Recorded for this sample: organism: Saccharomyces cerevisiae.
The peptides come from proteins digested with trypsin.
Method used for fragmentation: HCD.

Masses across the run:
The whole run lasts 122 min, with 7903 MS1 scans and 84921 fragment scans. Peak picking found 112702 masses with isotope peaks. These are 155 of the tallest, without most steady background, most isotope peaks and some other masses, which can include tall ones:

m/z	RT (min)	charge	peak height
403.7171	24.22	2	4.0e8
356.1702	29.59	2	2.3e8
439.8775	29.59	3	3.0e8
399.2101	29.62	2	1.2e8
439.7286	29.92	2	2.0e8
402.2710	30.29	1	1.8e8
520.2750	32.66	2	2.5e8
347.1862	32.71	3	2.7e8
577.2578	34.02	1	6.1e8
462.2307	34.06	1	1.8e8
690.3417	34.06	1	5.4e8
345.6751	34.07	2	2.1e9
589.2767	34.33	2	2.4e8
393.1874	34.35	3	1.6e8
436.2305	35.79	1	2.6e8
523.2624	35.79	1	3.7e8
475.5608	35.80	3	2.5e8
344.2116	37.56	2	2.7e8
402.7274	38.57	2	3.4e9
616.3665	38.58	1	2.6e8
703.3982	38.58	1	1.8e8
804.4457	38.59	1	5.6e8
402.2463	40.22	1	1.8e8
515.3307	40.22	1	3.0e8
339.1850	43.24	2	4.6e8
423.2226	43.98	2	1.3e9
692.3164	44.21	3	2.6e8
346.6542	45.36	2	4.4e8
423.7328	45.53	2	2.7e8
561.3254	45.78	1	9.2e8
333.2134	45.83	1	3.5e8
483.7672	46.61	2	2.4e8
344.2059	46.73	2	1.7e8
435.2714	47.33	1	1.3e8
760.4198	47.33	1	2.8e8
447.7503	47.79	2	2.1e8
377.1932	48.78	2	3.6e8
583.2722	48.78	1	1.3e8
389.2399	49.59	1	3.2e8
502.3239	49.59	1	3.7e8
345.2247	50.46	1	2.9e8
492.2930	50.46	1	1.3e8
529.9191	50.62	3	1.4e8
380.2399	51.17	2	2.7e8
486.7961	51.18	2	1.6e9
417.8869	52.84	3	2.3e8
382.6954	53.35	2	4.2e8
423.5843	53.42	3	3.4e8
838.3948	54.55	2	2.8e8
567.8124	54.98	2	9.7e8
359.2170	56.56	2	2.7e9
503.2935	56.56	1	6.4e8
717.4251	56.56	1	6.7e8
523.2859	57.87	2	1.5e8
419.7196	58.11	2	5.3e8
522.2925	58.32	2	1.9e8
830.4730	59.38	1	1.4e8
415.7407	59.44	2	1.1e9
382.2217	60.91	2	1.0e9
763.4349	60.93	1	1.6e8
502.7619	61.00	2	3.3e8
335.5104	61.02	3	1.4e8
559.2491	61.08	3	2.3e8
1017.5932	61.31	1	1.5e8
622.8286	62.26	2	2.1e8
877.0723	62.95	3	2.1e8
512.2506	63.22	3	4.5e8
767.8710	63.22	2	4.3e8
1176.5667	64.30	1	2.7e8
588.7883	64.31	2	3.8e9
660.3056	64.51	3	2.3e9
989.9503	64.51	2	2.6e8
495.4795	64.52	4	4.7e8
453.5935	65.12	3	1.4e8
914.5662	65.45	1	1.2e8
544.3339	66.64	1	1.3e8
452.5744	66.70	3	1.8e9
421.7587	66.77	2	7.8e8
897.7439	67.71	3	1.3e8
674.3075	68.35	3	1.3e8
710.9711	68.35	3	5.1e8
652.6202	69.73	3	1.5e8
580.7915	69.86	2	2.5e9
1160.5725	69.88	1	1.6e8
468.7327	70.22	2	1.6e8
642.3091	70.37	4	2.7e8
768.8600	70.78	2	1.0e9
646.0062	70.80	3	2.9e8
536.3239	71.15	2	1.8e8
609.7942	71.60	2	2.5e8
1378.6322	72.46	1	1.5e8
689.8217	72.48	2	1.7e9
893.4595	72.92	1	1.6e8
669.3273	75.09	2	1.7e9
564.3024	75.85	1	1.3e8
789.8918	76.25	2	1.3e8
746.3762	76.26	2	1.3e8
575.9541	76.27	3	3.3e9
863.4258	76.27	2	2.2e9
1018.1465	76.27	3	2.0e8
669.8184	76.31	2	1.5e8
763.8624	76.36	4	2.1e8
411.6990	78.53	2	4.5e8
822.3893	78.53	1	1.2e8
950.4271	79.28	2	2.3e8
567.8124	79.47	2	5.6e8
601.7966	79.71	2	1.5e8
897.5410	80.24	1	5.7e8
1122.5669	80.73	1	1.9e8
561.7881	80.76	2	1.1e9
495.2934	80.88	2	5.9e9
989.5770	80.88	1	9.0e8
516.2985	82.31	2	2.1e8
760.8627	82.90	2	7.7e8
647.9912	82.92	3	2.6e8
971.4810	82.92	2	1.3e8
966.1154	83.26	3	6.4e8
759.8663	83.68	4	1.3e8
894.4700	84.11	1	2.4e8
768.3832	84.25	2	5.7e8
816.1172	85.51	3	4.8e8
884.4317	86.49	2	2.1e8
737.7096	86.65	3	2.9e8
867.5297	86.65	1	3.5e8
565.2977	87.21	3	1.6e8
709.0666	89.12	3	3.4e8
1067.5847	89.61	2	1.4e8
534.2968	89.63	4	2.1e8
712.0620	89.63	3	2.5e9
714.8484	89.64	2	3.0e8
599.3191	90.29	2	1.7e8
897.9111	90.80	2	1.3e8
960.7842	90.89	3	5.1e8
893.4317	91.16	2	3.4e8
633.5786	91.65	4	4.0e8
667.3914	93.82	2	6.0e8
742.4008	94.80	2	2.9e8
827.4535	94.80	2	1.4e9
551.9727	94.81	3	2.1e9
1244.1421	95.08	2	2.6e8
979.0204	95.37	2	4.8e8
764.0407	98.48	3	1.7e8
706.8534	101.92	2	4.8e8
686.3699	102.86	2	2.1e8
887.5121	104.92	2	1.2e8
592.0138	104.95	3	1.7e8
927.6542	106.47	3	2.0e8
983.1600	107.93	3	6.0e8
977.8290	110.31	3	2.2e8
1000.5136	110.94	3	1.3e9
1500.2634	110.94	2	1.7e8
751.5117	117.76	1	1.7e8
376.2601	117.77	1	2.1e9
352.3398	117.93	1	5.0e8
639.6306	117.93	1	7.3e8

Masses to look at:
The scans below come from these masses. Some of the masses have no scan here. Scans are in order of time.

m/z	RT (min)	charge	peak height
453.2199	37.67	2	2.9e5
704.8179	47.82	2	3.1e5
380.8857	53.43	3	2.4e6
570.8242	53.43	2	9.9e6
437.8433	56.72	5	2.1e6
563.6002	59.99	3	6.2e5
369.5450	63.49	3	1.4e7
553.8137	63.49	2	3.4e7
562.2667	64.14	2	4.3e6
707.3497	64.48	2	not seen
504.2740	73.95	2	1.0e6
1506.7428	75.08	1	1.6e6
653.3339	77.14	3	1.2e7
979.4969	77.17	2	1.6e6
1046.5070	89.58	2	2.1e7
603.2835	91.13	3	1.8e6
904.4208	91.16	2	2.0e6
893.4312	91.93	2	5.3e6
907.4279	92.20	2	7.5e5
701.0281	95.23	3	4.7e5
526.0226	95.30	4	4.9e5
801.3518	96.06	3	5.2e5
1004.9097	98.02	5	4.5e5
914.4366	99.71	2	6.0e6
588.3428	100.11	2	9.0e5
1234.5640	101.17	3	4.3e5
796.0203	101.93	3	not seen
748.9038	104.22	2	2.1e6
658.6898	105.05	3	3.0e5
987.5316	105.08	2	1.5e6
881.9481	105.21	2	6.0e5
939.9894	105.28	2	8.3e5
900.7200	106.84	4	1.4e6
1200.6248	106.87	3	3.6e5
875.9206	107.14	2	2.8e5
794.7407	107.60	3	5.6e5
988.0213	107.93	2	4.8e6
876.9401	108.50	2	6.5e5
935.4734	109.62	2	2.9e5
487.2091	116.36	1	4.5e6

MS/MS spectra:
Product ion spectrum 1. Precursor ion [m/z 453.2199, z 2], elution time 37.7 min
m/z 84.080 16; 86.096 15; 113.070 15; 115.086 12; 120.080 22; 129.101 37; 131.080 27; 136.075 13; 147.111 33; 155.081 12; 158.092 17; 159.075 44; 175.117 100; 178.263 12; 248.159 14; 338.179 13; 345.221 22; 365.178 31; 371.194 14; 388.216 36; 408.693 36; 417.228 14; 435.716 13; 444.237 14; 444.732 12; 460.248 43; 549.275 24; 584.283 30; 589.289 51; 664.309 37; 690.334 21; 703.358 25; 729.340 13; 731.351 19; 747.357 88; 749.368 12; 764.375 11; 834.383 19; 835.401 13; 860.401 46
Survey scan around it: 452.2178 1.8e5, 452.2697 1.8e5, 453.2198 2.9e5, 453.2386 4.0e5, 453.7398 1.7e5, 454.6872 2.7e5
Potential peptides:
  ASGTEDAVR, almost certain, 99%
Annotated peaks: 131.080 is a(2) | 158.092 is y(1)-NH3 | 159.075 is b(2) | 175.117 is y(1) | 345.221 is y(3) | 365.178 is y(7)-H2O 2+ | 408.693 is y(8)-H2O 2+ | 460.248 is y(4) | 589.289 is y(5) | 690.334 is y(6) | 729.340 is y(7)-H2O | 747.357 is y(7) | 834.383 is y(8)

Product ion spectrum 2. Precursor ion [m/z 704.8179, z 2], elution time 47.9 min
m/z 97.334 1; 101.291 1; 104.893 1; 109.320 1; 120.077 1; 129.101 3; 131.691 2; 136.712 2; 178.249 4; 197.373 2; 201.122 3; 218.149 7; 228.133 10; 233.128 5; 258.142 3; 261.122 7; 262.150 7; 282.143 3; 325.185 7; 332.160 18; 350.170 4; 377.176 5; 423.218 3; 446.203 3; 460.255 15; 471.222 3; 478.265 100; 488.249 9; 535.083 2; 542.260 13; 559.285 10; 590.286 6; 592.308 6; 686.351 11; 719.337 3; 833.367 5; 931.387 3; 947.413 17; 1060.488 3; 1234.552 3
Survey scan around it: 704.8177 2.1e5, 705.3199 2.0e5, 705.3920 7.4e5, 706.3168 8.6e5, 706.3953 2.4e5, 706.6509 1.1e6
Potential peptides:
  SSSSLNNENVDSR, almost certain, 99%
Annotated peaks: 262.150 is y(2) | 377.176 is y(3) | 590.286 is y(5) | 719.337 is y(6) | 833.367 is y(7) | 947.413 is y(8) | 1060.488 is y(9) | 1234.552 is y(11)

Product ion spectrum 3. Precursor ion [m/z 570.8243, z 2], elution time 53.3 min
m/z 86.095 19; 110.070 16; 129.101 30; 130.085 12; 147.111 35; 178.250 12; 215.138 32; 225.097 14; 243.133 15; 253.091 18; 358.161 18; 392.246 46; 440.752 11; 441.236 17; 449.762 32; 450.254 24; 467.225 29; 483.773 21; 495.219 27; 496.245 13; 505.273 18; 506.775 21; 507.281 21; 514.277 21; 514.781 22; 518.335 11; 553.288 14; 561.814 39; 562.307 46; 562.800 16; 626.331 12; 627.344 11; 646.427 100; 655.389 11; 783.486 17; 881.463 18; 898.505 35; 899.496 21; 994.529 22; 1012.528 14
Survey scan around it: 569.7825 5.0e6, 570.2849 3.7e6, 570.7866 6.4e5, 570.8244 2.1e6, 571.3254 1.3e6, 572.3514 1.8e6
Potential peptides:
  LEDHPK[+14.0157]FLK, highly likely, 85%
  other, less likely, 15%
Annotated peaks: 86.095 is L/I immonium | 110.070 is H immonium | 129.101 is y(1)-H2O | 130.085 is y(1)-NH3 | 147.111 is y(1) | 215.138 is a(2) | 225.097 is int(DH-CO) | 243.133 is b(2) | 253.091 is int(DH) | 358.161 is b(3) | 392.246 is y(6) 2+ | 440.752 is y(7)-H2O 2+ | 441.236 is b(7) 2+ | 449.762 is y(7) 2+ | 467.225 is a(4) | 495.219 is b(4) | 505.273 is y(8)-H2O 2+ | 514.277 is y(8) 2+ | 514.781 is y(8) 2+ M+1 | 561.814 is precursor-H2O 2+ | 562.307 is precursor-NH3 2+ | 646.427 is y(5) | 783.486 is y(6) | 881.463 is b(7) | 898.505 is y(7) | 994.529 is b(8)

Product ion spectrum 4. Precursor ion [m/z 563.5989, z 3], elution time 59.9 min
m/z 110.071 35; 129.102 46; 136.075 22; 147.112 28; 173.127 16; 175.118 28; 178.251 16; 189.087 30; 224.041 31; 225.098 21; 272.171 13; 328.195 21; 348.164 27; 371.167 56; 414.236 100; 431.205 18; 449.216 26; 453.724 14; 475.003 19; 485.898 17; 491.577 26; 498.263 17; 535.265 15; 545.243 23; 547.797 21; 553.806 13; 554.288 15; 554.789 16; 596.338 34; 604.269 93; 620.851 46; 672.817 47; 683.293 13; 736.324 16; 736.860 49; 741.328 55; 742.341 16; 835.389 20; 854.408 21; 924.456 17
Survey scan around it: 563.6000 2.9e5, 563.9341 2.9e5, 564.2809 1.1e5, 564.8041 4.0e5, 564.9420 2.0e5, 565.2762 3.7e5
Potential peptides:
  SEKDEFVLHGENER, almost certain, 99%
Annotated peaks: 110.071 is H immonium | 175.118 is y(1) | 189.087 is a(2) | 371.167 is y(6) 2+ | 491.577 is y(12) 3+ | 604.269 is y(5) | 672.817 is y(11) 2+ | 736.324 is b(6) | 736.860 is y(12) 2+ | 741.328 is y(6) | 835.389 is b(7) | 854.408 is y(7)

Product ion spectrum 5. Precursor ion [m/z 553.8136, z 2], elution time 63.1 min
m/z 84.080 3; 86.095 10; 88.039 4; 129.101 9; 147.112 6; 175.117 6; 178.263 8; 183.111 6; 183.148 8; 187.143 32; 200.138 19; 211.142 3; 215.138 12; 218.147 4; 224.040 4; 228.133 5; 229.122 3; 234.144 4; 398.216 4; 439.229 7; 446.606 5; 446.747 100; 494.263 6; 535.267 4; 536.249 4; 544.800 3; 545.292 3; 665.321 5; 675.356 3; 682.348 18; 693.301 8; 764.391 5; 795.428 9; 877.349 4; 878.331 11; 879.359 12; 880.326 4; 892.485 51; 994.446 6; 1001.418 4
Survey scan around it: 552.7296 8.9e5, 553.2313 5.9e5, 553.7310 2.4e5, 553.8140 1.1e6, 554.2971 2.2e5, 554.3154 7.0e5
Potential peptides:
  TLPLKDYTR, highly likely, 95%
Annotated peaks: 84.080 is K-NH3 immonium | 86.095 is L/I immonium | 88.039 is D immonium | 175.117 is y(1) | 183.148 is int(LP-CO) | 187.143 is a(2) | 211.142 is int(LP) | 215.138 is b(2) | 398.216 is y(6) 2+ | 439.229 is y(3) | 446.747 is y(7) 2+ | 536.249 is y(4)-H2O | 544.800 is precursor-H2O 2+ | 545.292 is precursor-NH3 2+ | 665.321 is y(5)-NH3 | 682.348 is y(5) | 795.428 is y(6) | 892.485 is y(7)

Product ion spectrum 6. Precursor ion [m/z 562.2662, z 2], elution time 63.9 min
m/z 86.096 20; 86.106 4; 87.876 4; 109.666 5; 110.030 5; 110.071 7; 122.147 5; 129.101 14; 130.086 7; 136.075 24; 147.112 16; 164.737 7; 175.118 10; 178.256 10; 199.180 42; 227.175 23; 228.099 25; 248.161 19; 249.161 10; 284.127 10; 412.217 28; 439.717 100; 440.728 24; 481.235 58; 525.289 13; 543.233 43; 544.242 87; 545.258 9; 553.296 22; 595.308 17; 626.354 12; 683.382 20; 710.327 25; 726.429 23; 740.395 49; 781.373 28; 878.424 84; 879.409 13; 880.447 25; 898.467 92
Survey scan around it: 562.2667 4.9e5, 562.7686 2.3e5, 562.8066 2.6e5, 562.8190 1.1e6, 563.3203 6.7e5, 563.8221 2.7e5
Potential peptides:
  GSTPADAFETK, almost certain, 99%
Annotated peaks: 129.101 is y(1)-H2O | 130.086 is y(1)-NH3 | 147.112 is y(1) | 228.099 is b(3)-H2O | 248.161 is y(2) | 439.717 is y(8) 2+ | 481.235 is y(9)-H2O 2+ | 595.308 is y(5) | 781.373 is y(7) | 878.424 is y(8)

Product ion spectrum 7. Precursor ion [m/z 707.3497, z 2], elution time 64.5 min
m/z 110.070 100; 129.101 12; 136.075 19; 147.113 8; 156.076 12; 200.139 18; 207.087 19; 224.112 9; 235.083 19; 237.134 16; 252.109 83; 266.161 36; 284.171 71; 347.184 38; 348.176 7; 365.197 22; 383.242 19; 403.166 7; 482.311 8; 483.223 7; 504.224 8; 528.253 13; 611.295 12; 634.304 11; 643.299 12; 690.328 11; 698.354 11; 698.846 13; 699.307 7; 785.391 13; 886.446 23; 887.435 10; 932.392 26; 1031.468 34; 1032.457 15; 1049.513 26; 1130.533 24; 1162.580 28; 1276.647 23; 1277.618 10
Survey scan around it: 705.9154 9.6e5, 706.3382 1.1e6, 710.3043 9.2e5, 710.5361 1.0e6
Potential peptides:
  HNLYTC[+71.0371]EVVHK, highly likely, 90%
Annotated peaks: 110.070 is H immonium | 129.101 is y(1)-H2O | 136.075 is Y immonium | 147.113 is y(1) | 224.112 is a(2) | 235.083 is b(2)-NH3 | 237.134 is int(VH) | 252.109 is b(2) | 266.161 is y(2)-H2O | 284.171 is y(2) | 347.184 is b(3)-H2O | 365.197 is b(3) | 383.242 is y(3) | 403.166 is int(C[+71.0371]EV) | 482.311 is y(4) | 528.253 is b(4) | 611.295 is b(5)-H2O | 634.304 is b(10) 2+ | 698.354 is precursor-H2O 2+ | 698.846 is precursor-NH3 2+ | 785.391 is y(6) | 886.446 is y(7) | 932.392 is b(7) | 1031.468 is b(8) | 1049.513 is y(8) | 1130.533 is b(9) | 1162.580 is y(9) | 1276.647 is y(10)

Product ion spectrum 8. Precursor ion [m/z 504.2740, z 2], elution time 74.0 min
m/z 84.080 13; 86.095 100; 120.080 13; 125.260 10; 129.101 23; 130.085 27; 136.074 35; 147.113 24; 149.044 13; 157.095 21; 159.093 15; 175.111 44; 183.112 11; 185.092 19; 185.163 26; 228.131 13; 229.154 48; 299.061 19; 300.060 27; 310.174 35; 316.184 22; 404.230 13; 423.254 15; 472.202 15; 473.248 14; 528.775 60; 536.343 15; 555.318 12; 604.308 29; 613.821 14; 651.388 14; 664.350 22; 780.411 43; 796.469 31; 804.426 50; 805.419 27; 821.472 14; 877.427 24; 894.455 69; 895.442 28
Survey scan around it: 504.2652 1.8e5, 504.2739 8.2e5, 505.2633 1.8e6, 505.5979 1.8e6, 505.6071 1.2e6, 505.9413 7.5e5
Potential peptides:
  INEDILYK, almost certain, 99%
Annotated peaks: 84.080 is K-NH3 immonium | 86.095 is L/I immonium | 129.101 is y(1)-H2O | 130.085 is y(1)-NH3 | 136.074 is Y immonium | 147.113 is y(1) | 228.131 is b(2) | 310.174 is y(2) | 423.254 is y(3) | 472.202 is b(4) | 536.343 is y(4) | 780.411 is y(6) | 877.427 is y(7)-NH3 | 894.455 is y(7)

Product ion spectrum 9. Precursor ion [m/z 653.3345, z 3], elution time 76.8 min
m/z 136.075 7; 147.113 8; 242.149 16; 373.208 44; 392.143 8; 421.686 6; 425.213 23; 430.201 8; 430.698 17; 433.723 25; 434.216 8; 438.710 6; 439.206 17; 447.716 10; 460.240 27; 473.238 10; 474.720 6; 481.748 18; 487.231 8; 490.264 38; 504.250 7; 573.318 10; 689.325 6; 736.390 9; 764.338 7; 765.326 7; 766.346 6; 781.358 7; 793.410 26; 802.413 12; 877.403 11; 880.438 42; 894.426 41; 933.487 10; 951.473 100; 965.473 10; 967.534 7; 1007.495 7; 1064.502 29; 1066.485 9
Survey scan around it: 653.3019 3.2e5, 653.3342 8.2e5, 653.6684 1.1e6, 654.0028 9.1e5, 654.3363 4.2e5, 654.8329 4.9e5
Potential peptides:
  KGSKEDNLIASGYLSPEK plus a sodium ion in place of a proton (+21.982 Da), site not determined, highly likely, 90%
Annotated peaks: 136.075 is Y immonium | 147.113 is y(1) | 373.208 is y(3) | 438.710 is b(8)-H2O 2+ | 439.206 is b(8)-NH3 2+ | 447.716 is b(8) 2+ | 460.240 is y(4) | 573.318 is y(5) | 736.390 is y(6) | 781.358 is b(7) | 793.410 is y(7) | 877.403 is b(8)-NH3 | 880.438 is y(8) | 894.426 is b(8) | 951.473 is y(9) | 1007.495 is b(9)

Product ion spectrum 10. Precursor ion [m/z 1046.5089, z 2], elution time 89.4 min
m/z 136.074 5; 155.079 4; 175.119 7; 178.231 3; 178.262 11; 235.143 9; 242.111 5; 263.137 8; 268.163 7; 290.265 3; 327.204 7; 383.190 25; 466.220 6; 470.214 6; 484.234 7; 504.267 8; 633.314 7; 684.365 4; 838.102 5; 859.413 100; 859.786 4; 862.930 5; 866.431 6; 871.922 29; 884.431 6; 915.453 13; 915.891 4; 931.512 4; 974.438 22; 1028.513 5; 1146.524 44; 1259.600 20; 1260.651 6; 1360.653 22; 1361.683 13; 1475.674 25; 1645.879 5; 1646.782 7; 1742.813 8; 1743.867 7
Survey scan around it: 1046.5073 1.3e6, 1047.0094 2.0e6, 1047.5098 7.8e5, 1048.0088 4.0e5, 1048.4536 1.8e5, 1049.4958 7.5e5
Potential peptides:
  YVSPGLDTLTADPEESIER, almost certain, 99%
Annotated peaks: 136.074 is Y immonium | 155.079 is int(PG) | 175.119 is y(1) | 235.143 is a(2) | 242.111 is int(SPG) | 263.137 is b(2) | 268.163 is int(PGL) | 383.190 is int(PGLD) | 633.314 is y(5) | 859.413 is y(7) | 862.930 is y(16)-H2O 2+ | 871.922 is y(16) 2+ | 915.453 is y(17) 2+ | 974.438 is y(8) | 1146.524 is y(10) | 1259.600 is y(11) | 1360.653 is y(12) | 1475.674 is y(13) | 1742.813 is y(16)

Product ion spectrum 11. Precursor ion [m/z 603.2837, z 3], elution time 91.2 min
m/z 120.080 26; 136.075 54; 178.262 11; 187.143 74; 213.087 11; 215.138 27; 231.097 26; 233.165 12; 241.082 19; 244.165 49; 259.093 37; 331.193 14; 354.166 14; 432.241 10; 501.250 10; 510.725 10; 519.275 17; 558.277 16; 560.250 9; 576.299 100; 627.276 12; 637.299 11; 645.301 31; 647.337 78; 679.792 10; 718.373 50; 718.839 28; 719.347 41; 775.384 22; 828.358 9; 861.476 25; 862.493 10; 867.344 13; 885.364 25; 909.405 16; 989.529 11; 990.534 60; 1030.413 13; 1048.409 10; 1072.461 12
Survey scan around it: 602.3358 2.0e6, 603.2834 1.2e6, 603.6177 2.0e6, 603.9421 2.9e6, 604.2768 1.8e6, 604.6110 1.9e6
Potential peptides:
  EEIFGLDTYAAGSTSPK, carrying a sodium ion in place of a proton (+21.982 Da) at an undetermined site, highly likely, 90%
Annotated peaks: 120.080 is F immonium | 136.075 is Y immonium | 231.097 is a(2) | 241.082 is b(2)-H2O | 244.165 is y(2) | 259.093 is b(2) | 331.193 is y(3) | 354.166 is b(3)-H2O | 432.241 is y(4) | 519.275 is y(5) | 560.250 is y(11) 2+ | 576.299 is y(6) | 645.301 is y(13) 2+ | 647.337 is y(7) | 718.373 is y(8) | 718.839 is y(14) 2+ | 719.347 is y(14) 2+ M+1 | 775.384 is y(15) 2+ | 909.405 is b(8)-H2O | 1072.461 is b(9)-H2O

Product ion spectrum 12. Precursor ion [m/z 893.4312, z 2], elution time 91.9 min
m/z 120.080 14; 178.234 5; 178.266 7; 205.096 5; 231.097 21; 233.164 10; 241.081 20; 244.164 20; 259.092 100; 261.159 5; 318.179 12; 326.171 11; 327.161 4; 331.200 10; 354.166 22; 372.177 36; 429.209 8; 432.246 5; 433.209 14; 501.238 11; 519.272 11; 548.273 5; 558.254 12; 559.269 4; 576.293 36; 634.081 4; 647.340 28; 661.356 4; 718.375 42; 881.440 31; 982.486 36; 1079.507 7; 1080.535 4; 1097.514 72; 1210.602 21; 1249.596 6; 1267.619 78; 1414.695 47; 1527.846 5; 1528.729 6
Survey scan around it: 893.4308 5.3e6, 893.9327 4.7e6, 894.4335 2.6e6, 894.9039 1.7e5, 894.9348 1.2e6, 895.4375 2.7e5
Compared with scan 11, this peptide measures about 21.98 Da lighter. The peaks in common include scan 11's b(2), y(2), y(3), y(4), y(5), y(6), y(7) and y(8).
Potential peptides:
  EEIFGLDTYAAGSTSPK, almost certain, 99%
Annotated peaks: 120.080 is F immonium | 205.096 is int(FG) | 231.097 is a(2) | 233.164 is int(IF-CO) | 241.081 is b(2)-H2O | 244.164 is y(2) | 259.092 is b(2) | 261.159 is int(IF) | 318.179 is int(IFG) | 331.200 is y(3) | 354.166 is b(3)-H2O | 372.177 is b(3) | 432.246 is y(4) | 433.209 is int(FGLD) | 501.238 is b(4)-H2O | 519.272 is y(5) | 558.254 is b(5)-H2O | 559.269 is y(6)-NH3 | 576.293 is y(6) | 647.340 is y(7) | 718.375 is y(8) | 881.440 is y(9) | 982.486 is y(10) | 1079.507 is y(11)-H2O | 1097.514 is y(11) | 1210.602 is y(12) | 1249.596 is b(12)-H2O | 1267.619 is y(13) | 1414.695 is y(14)

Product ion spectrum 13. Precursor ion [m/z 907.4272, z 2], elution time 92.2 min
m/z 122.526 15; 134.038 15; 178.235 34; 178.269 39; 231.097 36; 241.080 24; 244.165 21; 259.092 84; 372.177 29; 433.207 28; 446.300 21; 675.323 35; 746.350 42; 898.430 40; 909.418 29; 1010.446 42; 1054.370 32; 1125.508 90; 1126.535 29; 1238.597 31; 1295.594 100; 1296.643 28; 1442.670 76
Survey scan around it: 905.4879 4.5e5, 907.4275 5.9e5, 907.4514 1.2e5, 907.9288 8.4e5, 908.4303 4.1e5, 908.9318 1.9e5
Potential peptides:
  EEIFGLDTYAAGS[+27.9949]TSPK, less likely, 35%
  EEIFGLDTYAAGSTS[+27.9949]PK, less likely, 35%
  EEIFGLDTYAAGST[+27.9949]SPK, less likely, 10%
Annotated peaks (first sequence): 231.097 is a(2) | 241.080 is b(2)-H2O | 244.165 is y(2) | 259.092 is b(2) | 372.177 is b(3) | 433.207 is int(FGLD) | 675.323 is y(7) | 898.430 is precursor-H2O 2+ | 909.418 is y(9) | 1125.508 is y(11) | 1238.597 is y(12) | 1295.594 is y(13) | 1442.670 is y(14)

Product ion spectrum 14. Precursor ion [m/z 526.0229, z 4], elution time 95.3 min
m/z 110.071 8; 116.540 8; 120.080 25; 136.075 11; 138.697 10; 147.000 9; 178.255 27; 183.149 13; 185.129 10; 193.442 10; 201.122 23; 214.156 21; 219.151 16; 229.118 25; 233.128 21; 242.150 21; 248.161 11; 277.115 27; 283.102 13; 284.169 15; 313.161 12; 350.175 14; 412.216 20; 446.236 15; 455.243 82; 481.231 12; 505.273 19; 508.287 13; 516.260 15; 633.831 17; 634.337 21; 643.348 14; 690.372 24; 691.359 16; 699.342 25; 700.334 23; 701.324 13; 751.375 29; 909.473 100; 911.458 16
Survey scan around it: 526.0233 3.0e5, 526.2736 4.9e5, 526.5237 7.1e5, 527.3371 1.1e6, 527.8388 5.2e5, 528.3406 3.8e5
Potential peptides:
  INGQFGTVEFVPIHFMHK, about even, 60%
  other, about even, 40%
Annotated peaks: 110.071 is H immonium | 120.080 is F immonium | 284.169 is y(2) | 350.175 is y(5) 2+ | 455.243 is y(7) 2+ | 633.831 is y(10)-H2O 2+ | 634.337 is y(10)-H2O 2+ M+1 | 699.342 is y(5) | 700.334 is b(7)-H2O | 701.324 is b(7)-NH3 | 909.473 is y(7)

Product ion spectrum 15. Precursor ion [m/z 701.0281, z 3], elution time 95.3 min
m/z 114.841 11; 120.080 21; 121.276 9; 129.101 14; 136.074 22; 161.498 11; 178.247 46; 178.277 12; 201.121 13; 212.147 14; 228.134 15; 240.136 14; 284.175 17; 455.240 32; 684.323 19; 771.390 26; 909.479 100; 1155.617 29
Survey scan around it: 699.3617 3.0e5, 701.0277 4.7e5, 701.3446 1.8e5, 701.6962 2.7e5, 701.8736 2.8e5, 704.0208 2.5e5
Potential peptides:
  INGQFGTVEFVPIHFMHK, highly likely, 90%
Annotated peaks: 120.080 is F immonium | 129.101 is y(1)-H2O | 228.134 is b(2) | 284.175 is y(2) | 455.240 is y(7) 2+ | 771.390 is y(13) 2+ | 909.479 is y(7) | 1155.617 is y(9)

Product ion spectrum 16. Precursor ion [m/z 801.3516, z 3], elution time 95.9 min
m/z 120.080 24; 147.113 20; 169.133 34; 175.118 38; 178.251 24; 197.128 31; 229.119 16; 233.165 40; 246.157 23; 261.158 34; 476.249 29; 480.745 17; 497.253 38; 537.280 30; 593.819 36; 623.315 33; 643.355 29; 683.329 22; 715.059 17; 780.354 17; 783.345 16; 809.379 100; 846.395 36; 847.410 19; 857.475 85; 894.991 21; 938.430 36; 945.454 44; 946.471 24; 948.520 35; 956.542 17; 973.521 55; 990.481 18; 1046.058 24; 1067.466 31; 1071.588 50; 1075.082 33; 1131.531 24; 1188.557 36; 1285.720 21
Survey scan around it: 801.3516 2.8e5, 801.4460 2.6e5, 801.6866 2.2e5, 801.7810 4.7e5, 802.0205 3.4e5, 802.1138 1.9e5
Potential peptides:
  [+42.0106]-AFVHWYVGEGM[+15.9949]EEGEFTEAR, more likely than not, 70%
  other, less likely, 30%
Annotated peaks: 120.080 is F immonium | 175.118 is y(1) | 246.157 is y(2) | 476.249 is y(4) | 497.253 is b(4) | 623.315 is y(5) | 683.329 is b(5) | 809.379 is y(7) | 846.395 is b(6) | 938.430 is y(8) | 945.454 is b(7) | 1067.466 is y(9) | 1131.531 is b(9) | 1188.557 is b(10)

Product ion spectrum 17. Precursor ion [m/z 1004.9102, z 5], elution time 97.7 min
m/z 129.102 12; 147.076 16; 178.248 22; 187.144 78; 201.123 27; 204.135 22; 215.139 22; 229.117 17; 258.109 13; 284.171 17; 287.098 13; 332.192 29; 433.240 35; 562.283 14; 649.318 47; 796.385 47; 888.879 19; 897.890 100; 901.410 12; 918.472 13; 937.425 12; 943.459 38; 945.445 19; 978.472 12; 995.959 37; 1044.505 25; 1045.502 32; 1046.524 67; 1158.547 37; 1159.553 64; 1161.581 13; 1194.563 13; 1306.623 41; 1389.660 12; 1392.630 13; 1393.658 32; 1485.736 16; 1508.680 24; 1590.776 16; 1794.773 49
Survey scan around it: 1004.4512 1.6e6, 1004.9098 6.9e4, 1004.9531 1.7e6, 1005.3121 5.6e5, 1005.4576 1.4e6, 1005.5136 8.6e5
Potential peptides: unidentified

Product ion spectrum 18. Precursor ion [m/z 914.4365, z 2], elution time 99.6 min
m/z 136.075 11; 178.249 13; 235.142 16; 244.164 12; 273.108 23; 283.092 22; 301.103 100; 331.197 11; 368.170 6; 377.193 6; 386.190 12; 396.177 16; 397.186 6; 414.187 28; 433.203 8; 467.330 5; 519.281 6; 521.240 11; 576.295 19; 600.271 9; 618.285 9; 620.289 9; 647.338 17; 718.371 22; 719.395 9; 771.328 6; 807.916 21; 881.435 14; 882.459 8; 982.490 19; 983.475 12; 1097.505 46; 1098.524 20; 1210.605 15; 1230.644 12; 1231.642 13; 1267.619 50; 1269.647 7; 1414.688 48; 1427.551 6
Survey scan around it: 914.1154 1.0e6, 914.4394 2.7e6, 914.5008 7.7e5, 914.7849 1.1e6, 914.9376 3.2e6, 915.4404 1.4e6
Compared with scan 12, the neutral mass is about 42.01 Da heavier. Recurring here: that scan's y(7), y(8), y(9), y(10), y(11), y(12), y(13) and y(14). Moved by the same mass: that scan's b(2) to 301.103, b(3) to 414.187.
Potential peptides:
  [+42.0106]-EEIFGLDTYAAGSTSPK, more likely than not, 70%
  other, less likely, 30%
Annotated peaks: 136.075 is Y immonium | 244.164 is y(2) | 273.108 is a(2) | 283.092 is b(2)-H2O | 301.103 is b(2) | 331.197 is y(3) | 386.190 is a(3) | 396.177 is b(3)-H2O | 414.187 is b(3) | 519.281 is y(5) | 576.295 is y(6) | 600.271 is b(5)-H2O | 618.285 is b(5) | 647.338 is y(7) | 718.371 is y(8) | 881.435 is y(9) | 982.490 is y(10) | 1097.505 is y(11) | 1210.605 is y(12) | 1267.619 is y(13) | 1414.688 is y(14)

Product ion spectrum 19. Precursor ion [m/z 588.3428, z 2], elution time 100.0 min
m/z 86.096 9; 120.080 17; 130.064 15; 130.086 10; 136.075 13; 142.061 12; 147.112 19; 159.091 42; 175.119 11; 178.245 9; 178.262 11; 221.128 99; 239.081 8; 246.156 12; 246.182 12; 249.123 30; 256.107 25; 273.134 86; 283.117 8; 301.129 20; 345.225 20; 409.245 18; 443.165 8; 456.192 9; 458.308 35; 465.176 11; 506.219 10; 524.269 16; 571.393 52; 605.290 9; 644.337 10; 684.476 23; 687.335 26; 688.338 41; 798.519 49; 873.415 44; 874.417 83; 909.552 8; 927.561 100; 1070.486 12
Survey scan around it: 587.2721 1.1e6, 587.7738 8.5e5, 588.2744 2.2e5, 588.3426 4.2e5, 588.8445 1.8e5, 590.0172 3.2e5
Potential peptides:
  TFENLLLVAR, almost certain, 99%
Annotated peaks: 86.096 is L/I immonium | 120.080 is F immonium | 175.119 is y(1) | 221.128 is a(2) | 246.156 is y(2) | 249.123 is b(2) | 345.225 is y(3) | 458.308 is y(4) | 571.393 is y(5) | 605.290 is b(5) | 684.476 is y(6) | 798.519 is y(7) | 909.552 is y(8)-H2O | 927.561 is y(8)
Likely also present: NWWYDYVK [z=2] - 147.112 is y(1) | 246.182 is y(2) | 301.129 is b(2) | 409.245 is y(3) | 524.269 is y(4) | 687.335 is y(5) | 873.415 is y(6)

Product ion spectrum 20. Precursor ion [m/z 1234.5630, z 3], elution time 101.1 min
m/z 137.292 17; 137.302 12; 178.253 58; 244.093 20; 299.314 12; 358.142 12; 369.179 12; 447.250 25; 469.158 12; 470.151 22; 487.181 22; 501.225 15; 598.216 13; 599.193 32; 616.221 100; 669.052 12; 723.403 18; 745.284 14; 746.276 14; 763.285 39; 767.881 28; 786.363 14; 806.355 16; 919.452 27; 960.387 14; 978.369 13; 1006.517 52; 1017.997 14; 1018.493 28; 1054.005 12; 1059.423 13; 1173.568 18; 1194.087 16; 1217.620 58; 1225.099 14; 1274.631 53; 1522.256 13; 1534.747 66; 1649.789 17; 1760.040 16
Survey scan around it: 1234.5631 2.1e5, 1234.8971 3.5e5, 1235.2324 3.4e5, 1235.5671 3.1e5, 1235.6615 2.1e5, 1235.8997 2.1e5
Potential peptides:
  [+42.0106]-SENNEFQSVTESTTAPTTSNPYGPNPADYLSNVK, highly likely, 90%
Annotated peaks: 244.093 is int(EN) | 447.250 is y(4) | 470.151 is b(4)-NH3 | 487.181 is b(4) | 598.216 is b(5)-H2O | 599.193 is b(5)-NH3 | 616.221 is b(5) | 723.403 is y(6) | 745.284 is b(6)-H2O | 746.276 is b(6)-NH3 | 763.285 is b(6) | 767.881 is y(14) 2+ | 960.387 is b(8)-H2O | 978.369 is b(8) | 1006.517 is y(9) | 1017.997 is y(19) 2+ | 1018.493 is y(19) 2+ M+1 | 1059.423 is b(9)-H2O | 1217.620 is y(11) | 1274.631 is y(12) | 1534.747 is y(14)

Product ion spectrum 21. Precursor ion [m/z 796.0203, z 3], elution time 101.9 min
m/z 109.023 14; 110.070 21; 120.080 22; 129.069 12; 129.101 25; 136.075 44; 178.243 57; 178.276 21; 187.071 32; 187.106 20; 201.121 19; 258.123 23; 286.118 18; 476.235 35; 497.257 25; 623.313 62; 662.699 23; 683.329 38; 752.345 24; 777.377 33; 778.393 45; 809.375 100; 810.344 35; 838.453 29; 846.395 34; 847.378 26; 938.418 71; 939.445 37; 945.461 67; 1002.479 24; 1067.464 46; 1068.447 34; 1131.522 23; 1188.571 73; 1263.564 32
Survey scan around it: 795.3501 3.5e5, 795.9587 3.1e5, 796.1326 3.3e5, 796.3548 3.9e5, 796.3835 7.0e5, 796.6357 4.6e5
Potential peptides:
  [+42.0106]-AFVHWYVGEGMEEGEFTEAR, more likely than not, 65%
  other, less likely, 35%
Annotated peaks: 110.070 is H immonium | 120.080 is F immonium | 136.075 is Y immonium | 187.071 is int(GE) | 623.313 is y(5) | 683.329 is b(5) | 809.375 is y(7) | 846.395 is b(6) | 938.418 is y(8) | 945.461 is b(7) | 1002.479 is b(8) | 1067.464 is y(9) | 1131.522 is b(9)

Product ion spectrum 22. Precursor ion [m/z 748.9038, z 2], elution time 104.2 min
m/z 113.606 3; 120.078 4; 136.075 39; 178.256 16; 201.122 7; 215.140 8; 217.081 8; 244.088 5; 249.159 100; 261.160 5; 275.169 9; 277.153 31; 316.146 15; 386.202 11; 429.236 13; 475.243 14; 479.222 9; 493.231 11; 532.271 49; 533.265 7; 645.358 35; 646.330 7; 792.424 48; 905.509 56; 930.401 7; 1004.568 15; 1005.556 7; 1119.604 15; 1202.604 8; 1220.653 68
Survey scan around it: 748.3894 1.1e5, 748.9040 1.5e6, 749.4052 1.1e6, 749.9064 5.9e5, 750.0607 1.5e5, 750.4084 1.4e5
Potential peptides:
  YITDVLFLGAEQK, almost certain, 99%
Annotated peaks: 120.078 is F immonium | 136.075 is Y immonium | 215.140 is int(IT) | 217.081 is int(TD) | 249.159 is a(2) | 261.160 is int(LF) | 275.169 is y(2) | 277.153 is b(2) | 386.202 is y(3)-H2O | 429.236 is int(ITDV) | 475.243 is y(4) | 493.231 is b(4) | 532.271 is y(5) | 645.358 is y(6) | 792.424 is y(7) | 905.509 is y(8) | 1004.568 is y(9) | 1119.604 is y(10) | 1220.653 is y(11)

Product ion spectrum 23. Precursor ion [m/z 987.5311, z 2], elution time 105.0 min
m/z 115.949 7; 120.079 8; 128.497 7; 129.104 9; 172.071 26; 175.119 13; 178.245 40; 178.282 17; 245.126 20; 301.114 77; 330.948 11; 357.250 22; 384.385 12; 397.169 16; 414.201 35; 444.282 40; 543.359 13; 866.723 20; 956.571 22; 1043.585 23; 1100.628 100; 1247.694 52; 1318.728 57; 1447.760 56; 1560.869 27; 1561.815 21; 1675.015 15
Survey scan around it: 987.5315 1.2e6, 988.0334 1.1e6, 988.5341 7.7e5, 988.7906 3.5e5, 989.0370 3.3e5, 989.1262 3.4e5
Potential peptides:
  NGELLEAFGSGTAAIVSPIK, almost certain, 99%
Annotated peaks: 120.079 is F immonium | 172.071 is b(2) | 301.114 is b(3) | 357.250 is y(3) | 397.169 is b(4)-NH3 | 414.201 is b(4) | 444.282 is y(4) | 543.359 is y(5) | 956.571 is y(10) | 1100.628 is y(12) | 1247.694 is y(13) | 1318.728 is y(14) | 1447.760 is y(15) | 1560.869 is y(16)

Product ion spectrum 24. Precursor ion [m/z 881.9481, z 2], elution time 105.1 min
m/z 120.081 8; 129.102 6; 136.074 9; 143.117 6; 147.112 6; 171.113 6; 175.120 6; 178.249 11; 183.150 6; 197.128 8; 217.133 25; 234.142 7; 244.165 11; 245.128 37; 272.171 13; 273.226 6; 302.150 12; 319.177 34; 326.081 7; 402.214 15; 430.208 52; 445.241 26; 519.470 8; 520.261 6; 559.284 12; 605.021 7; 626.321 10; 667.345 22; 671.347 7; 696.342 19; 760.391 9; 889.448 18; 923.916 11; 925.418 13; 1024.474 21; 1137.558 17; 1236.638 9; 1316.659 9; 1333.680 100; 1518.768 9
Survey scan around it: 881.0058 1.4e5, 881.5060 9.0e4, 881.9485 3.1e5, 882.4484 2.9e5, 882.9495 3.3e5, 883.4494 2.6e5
Potential peptides:
  PFGQPVIVNDHNPNSK, almost certain, 99%
Annotated peaks: 120.081 is F immonium | 129.102 is y(1)-H2O | 147.112 is y(1) | 197.128 is int(PV) | 217.133 is a(2) | 234.142 is y(2) | 245.128 is b(2) | 302.150 is b(3) | 402.214 is a(4) | 430.208 is b(4) | 445.241 is y(4) | 559.284 is y(5) | 626.321 is b(6) | 667.345 is y(12) 2+ | 696.342 is y(6) | 925.418 is y(8) | 1024.474 is y(9) | 1137.558 is y(10) | 1236.638 is y(11) | 1316.659 is y(12)-NH3 | 1333.680 is y(12) | 1518.768 is y(14)

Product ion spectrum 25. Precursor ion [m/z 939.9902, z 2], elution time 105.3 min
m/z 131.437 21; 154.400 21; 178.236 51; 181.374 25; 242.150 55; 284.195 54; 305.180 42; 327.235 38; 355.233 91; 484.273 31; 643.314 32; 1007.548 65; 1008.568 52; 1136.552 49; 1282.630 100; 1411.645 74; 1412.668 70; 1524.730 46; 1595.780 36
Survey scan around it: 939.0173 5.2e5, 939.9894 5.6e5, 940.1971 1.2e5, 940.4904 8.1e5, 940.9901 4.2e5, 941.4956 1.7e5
Potential peptides:
  LGLALEFDDSTGELLASK, highly likely, 90%
Annotated peaks: 242.150 is int(GLA) | 284.195 is b(3) | 305.180 is y(3) | 327.235 is a(4) | 355.233 is b(4) | 1282.630 is y(12) | 1411.645 is y(13) | 1524.730 is y(14) | 1595.780 is y(15)

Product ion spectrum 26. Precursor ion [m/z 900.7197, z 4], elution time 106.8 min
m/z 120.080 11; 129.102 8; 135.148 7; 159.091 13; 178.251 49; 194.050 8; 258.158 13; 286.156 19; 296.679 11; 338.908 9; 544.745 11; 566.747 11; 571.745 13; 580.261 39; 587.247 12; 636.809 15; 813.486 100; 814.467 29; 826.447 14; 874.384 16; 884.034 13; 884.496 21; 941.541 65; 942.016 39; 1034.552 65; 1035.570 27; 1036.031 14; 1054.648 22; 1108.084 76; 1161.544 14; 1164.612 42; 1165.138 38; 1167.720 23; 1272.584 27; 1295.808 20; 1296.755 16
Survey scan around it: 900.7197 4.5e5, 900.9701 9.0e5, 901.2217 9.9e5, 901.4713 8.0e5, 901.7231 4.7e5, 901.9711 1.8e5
Potential peptides:
  VWNKPSDM[+15.9949]NALIFWDDNELQLLKPSLVLER, highly likely, 90%
Annotated peaks: 120.080 is F immonium | 159.091 is W immonium | 258.158 is a(2) | 286.156 is b(2) | 544.745 is b(9) 2+ | 571.745 is b(10)-NH3 2+ | 580.261 is b(10) 2+ | 636.809 is b(11) 2+ | 813.486 is y(7) | 814.467 is y(20) 3+ | 1034.552 is y(17) 2+ | 1054.648 is y(9) | 1108.084 is y(18) 2+ | 1164.612 is y(19) 2+ | 1272.584 is b(11) | 1295.808 is y(11)

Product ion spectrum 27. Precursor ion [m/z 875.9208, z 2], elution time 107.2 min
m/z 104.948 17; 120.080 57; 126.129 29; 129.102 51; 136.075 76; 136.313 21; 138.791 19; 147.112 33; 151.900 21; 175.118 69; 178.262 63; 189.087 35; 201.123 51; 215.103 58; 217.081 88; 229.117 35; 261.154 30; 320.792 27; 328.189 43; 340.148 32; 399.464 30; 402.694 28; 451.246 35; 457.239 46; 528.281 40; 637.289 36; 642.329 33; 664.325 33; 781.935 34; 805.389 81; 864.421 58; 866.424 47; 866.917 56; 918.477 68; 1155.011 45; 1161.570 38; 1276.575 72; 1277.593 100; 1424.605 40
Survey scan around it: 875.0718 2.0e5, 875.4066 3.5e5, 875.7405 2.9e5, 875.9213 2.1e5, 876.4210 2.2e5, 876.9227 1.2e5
Potential peptides:
  VDLFDNEIYNAYFK, almost certain, 99%
Annotated peaks: 120.080 is F immonium | 129.102 is y(1)-H2O | 136.075 is Y immonium | 147.112 is y(1) | 201.123 is int(DL-CO) | 215.103 is b(2) | 229.117 is int(DL) | 328.189 is b(3) | 457.239 is y(3) | 528.281 is y(4) | 642.329 is y(5) | 805.389 is y(6) | 866.917 is precursor-H2O 2+ | 918.477 is y(7) | 1161.570 is y(9) | 1276.575 is y(10) | 1277.593 is b(11)-NH3

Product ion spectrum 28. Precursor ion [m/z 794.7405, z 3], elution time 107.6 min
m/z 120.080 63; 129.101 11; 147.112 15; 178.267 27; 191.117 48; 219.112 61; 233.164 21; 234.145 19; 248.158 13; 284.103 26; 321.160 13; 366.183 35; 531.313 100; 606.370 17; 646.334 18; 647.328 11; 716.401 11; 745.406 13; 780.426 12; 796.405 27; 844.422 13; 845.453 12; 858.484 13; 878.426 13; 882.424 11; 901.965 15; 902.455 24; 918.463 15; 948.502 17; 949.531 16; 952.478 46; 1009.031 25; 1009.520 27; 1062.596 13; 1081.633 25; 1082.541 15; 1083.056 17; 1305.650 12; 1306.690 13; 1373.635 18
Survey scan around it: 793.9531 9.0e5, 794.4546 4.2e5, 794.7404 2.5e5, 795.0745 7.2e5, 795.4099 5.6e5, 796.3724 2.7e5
Potential peptides:
  FAFLTDLEDETNKLVDPSISK, almost certain, 99%
Annotated peaks: 120.080 is F immonium | 129.101 is y(1)-H2O | 147.112 is y(1) | 191.117 is a(2) | 219.112 is b(2) | 234.145 is y(2) | 366.183 is b(3) | 531.313 is y(5) | 646.334 is y(6) | 745.406 is y(7) | 858.484 is y(8) | 901.965 is y(16) 2+ | 952.478 is y(17) 2+ | 1009.031 is y(18) 2+ | 1082.541 is y(19) 2+

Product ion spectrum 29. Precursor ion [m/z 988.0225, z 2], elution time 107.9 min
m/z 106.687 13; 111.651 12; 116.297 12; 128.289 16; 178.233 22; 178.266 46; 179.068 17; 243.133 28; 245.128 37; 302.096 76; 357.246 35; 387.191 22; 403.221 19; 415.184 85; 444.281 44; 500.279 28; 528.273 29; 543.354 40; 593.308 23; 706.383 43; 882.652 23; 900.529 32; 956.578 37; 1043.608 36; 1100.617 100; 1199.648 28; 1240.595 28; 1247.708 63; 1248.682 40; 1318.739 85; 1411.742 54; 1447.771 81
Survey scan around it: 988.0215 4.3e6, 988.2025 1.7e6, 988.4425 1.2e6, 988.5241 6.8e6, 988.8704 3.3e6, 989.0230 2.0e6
Relative to scan 23, this peptide measures about 0.98 Da heavier. Recurring here: scan 23's y(3), y(4), y(5), y(10), y(12), y(13), y(14) and y(15). Moved by the same mass: scan 23's b(3) to 302.096, b(4) to 415.184.
Potential peptides:
  N[+0.9840]GELLEAFGSGTAAIVSPIK, highly likely, 95%
Annotated peaks: 243.133 is int(EL) | 302.096 is b(3) | 357.246 is y(3) | 415.184 is b(4) | 444.281 is y(4) | 528.273 is b(5) | 543.354 is y(5) | 956.578 is y(10) | 1043.608 is y(11) | 1100.617 is y(12) | 1247.708 is y(13) | 1318.739 is y(14) | 1447.771 is y(15)

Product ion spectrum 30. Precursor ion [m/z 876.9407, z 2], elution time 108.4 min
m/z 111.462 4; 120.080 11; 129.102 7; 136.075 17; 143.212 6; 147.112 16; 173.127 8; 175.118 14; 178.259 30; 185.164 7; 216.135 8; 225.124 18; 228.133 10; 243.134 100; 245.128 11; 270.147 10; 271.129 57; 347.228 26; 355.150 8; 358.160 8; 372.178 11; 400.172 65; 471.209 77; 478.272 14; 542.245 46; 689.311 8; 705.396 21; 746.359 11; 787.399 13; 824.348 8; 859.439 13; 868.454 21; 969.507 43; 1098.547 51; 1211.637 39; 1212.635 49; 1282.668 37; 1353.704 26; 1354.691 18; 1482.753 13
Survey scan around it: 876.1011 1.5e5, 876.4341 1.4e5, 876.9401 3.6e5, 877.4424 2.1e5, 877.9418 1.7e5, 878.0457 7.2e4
Potential peptides:
  [+42.0106]-DIEAALETYNLMSLK, highly likely, 85%
  other, less likely, 15%
Annotated peaks: 129.102 is y(1)-H2O | 136.075 is Y immonium | 147.112 is y(1) | 228.133 is int(NL) | 243.134 is a(2) | 271.129 is b(2) | 347.228 is y(3) | 372.178 is a(3) | 400.172 is b(3) | 471.209 is b(4) | 478.272 is y(4) | 542.245 is b(5) | 705.396 is y(6) | 868.454 is y(7) | 969.507 is y(8) | 1098.547 is y(9) | 1211.637 is y(10) | 1212.635 is y(10) M+1 | 1282.668 is y(11) | 1353.704 is y(12) | 1482.753 is y(13)

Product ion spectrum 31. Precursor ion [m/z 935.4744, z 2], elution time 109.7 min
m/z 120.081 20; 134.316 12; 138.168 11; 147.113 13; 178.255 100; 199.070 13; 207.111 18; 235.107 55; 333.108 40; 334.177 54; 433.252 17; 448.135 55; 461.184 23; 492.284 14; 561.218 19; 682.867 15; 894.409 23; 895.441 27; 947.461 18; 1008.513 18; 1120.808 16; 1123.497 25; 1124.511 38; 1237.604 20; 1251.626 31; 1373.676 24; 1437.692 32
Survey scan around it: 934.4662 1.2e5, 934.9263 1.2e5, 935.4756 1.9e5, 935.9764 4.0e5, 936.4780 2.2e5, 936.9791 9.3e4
Potential peptides:
  SFVVWDQIINSISSM[+15.9949]K, highly likely, 90%
Annotated peaks: 120.081 is F immonium | 147.113 is y(1) | 207.111 is a(2) | 235.107 is b(2) | 334.177 is b(3) | 433.252 is b(4) | 895.441 is y(8) | 1251.626 is y(11) | 1437.692 is y(12)

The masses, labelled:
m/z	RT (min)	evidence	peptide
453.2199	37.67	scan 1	ASGTEDAVR
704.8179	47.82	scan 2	SSSSLNNENVDSR
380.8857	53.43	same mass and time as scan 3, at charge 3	LEDHPK[+14.0157]FLK
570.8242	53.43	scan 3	LEDHPK[+14.0157]FLK
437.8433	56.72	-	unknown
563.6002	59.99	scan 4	SEKDEFVLHGENER
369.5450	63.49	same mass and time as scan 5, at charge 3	TLPLKDYTR
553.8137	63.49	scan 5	TLPLKDYTR
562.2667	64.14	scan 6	GSTPADAFETK
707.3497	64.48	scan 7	HNLYTC[+71.0371]EVVHK
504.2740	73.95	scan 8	INEDILYK
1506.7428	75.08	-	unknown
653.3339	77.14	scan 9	KGSKEDNLIASGYLSPEK with a sodium ion in place of a proton (+21.982 Da); the site is not settled
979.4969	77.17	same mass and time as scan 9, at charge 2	KGSKEDNLIASGYLSPEK and a sodium ion in place of a proton (+21.982 Da), position not fixed by the fragments
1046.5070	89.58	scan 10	YVSPGLDTLTADPEESIER
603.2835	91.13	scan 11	EEIFGLDTYAAGSTSPK with a sodium ion in place of a proton (+21.982 Da) (unlocalised)
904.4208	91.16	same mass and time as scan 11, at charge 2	EEIFGLDTYAAGSTSPK with a sodium ion in place of a proton (+21.982 Da) (unlocalised)
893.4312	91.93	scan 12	EEIFGLDTYAAGSTSPK
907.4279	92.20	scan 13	EEIFGLDTYAAGS[+27.9949]TSPK (site uncertain)
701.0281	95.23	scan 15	INGQFGTVEFVPIHFMHK
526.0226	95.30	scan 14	INGQFGTVEFVPIHFMHK (uncertain)
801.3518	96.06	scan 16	[+42.0106]-AFVHWYVGEGM[+15.9949]EEGEFTEAR (uncertain)
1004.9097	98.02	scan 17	unknown
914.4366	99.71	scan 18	[+42.0106]-EEIFGLDTYAAGSTSPK (uncertain)
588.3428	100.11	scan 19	TFENLLLVAR
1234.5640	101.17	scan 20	[+42.0106]-SENNEFQSVTESTTAPTTSNPYGPNPADYLSNVK
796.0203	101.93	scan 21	[+42.0106]-AFVHWYVGEGMEEGEFTEAR (uncertain)
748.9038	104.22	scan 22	YITDVLFLGAEQK
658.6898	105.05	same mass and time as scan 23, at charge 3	NGELLEAFGSGTAAIVSPIK
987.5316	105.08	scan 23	NGELLEAFGSGTAAIVSPIK
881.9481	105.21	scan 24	PFGQPVIVNDHNPNSK
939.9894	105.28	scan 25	LGLALEFDDSTGELLASK
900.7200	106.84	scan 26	VWNKPSDM[+15.9949]NALIFWDDNELQLLKPSLVLER
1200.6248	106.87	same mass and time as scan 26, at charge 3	VWNKPSDM[+15.9949]NALIFWDDNELQLLKPSLVLER
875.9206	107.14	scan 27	VDLFDNEIYNAYFK
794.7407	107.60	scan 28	FAFLTDLEDETNKLVDPSISK
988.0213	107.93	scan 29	N[+0.9840]GELLEAFGSGTAAIVSPIK
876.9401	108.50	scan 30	[+42.0106]-DIEAALETYNLMSLK
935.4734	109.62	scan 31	SFVVWDQIINSISSM[+15.9949]K
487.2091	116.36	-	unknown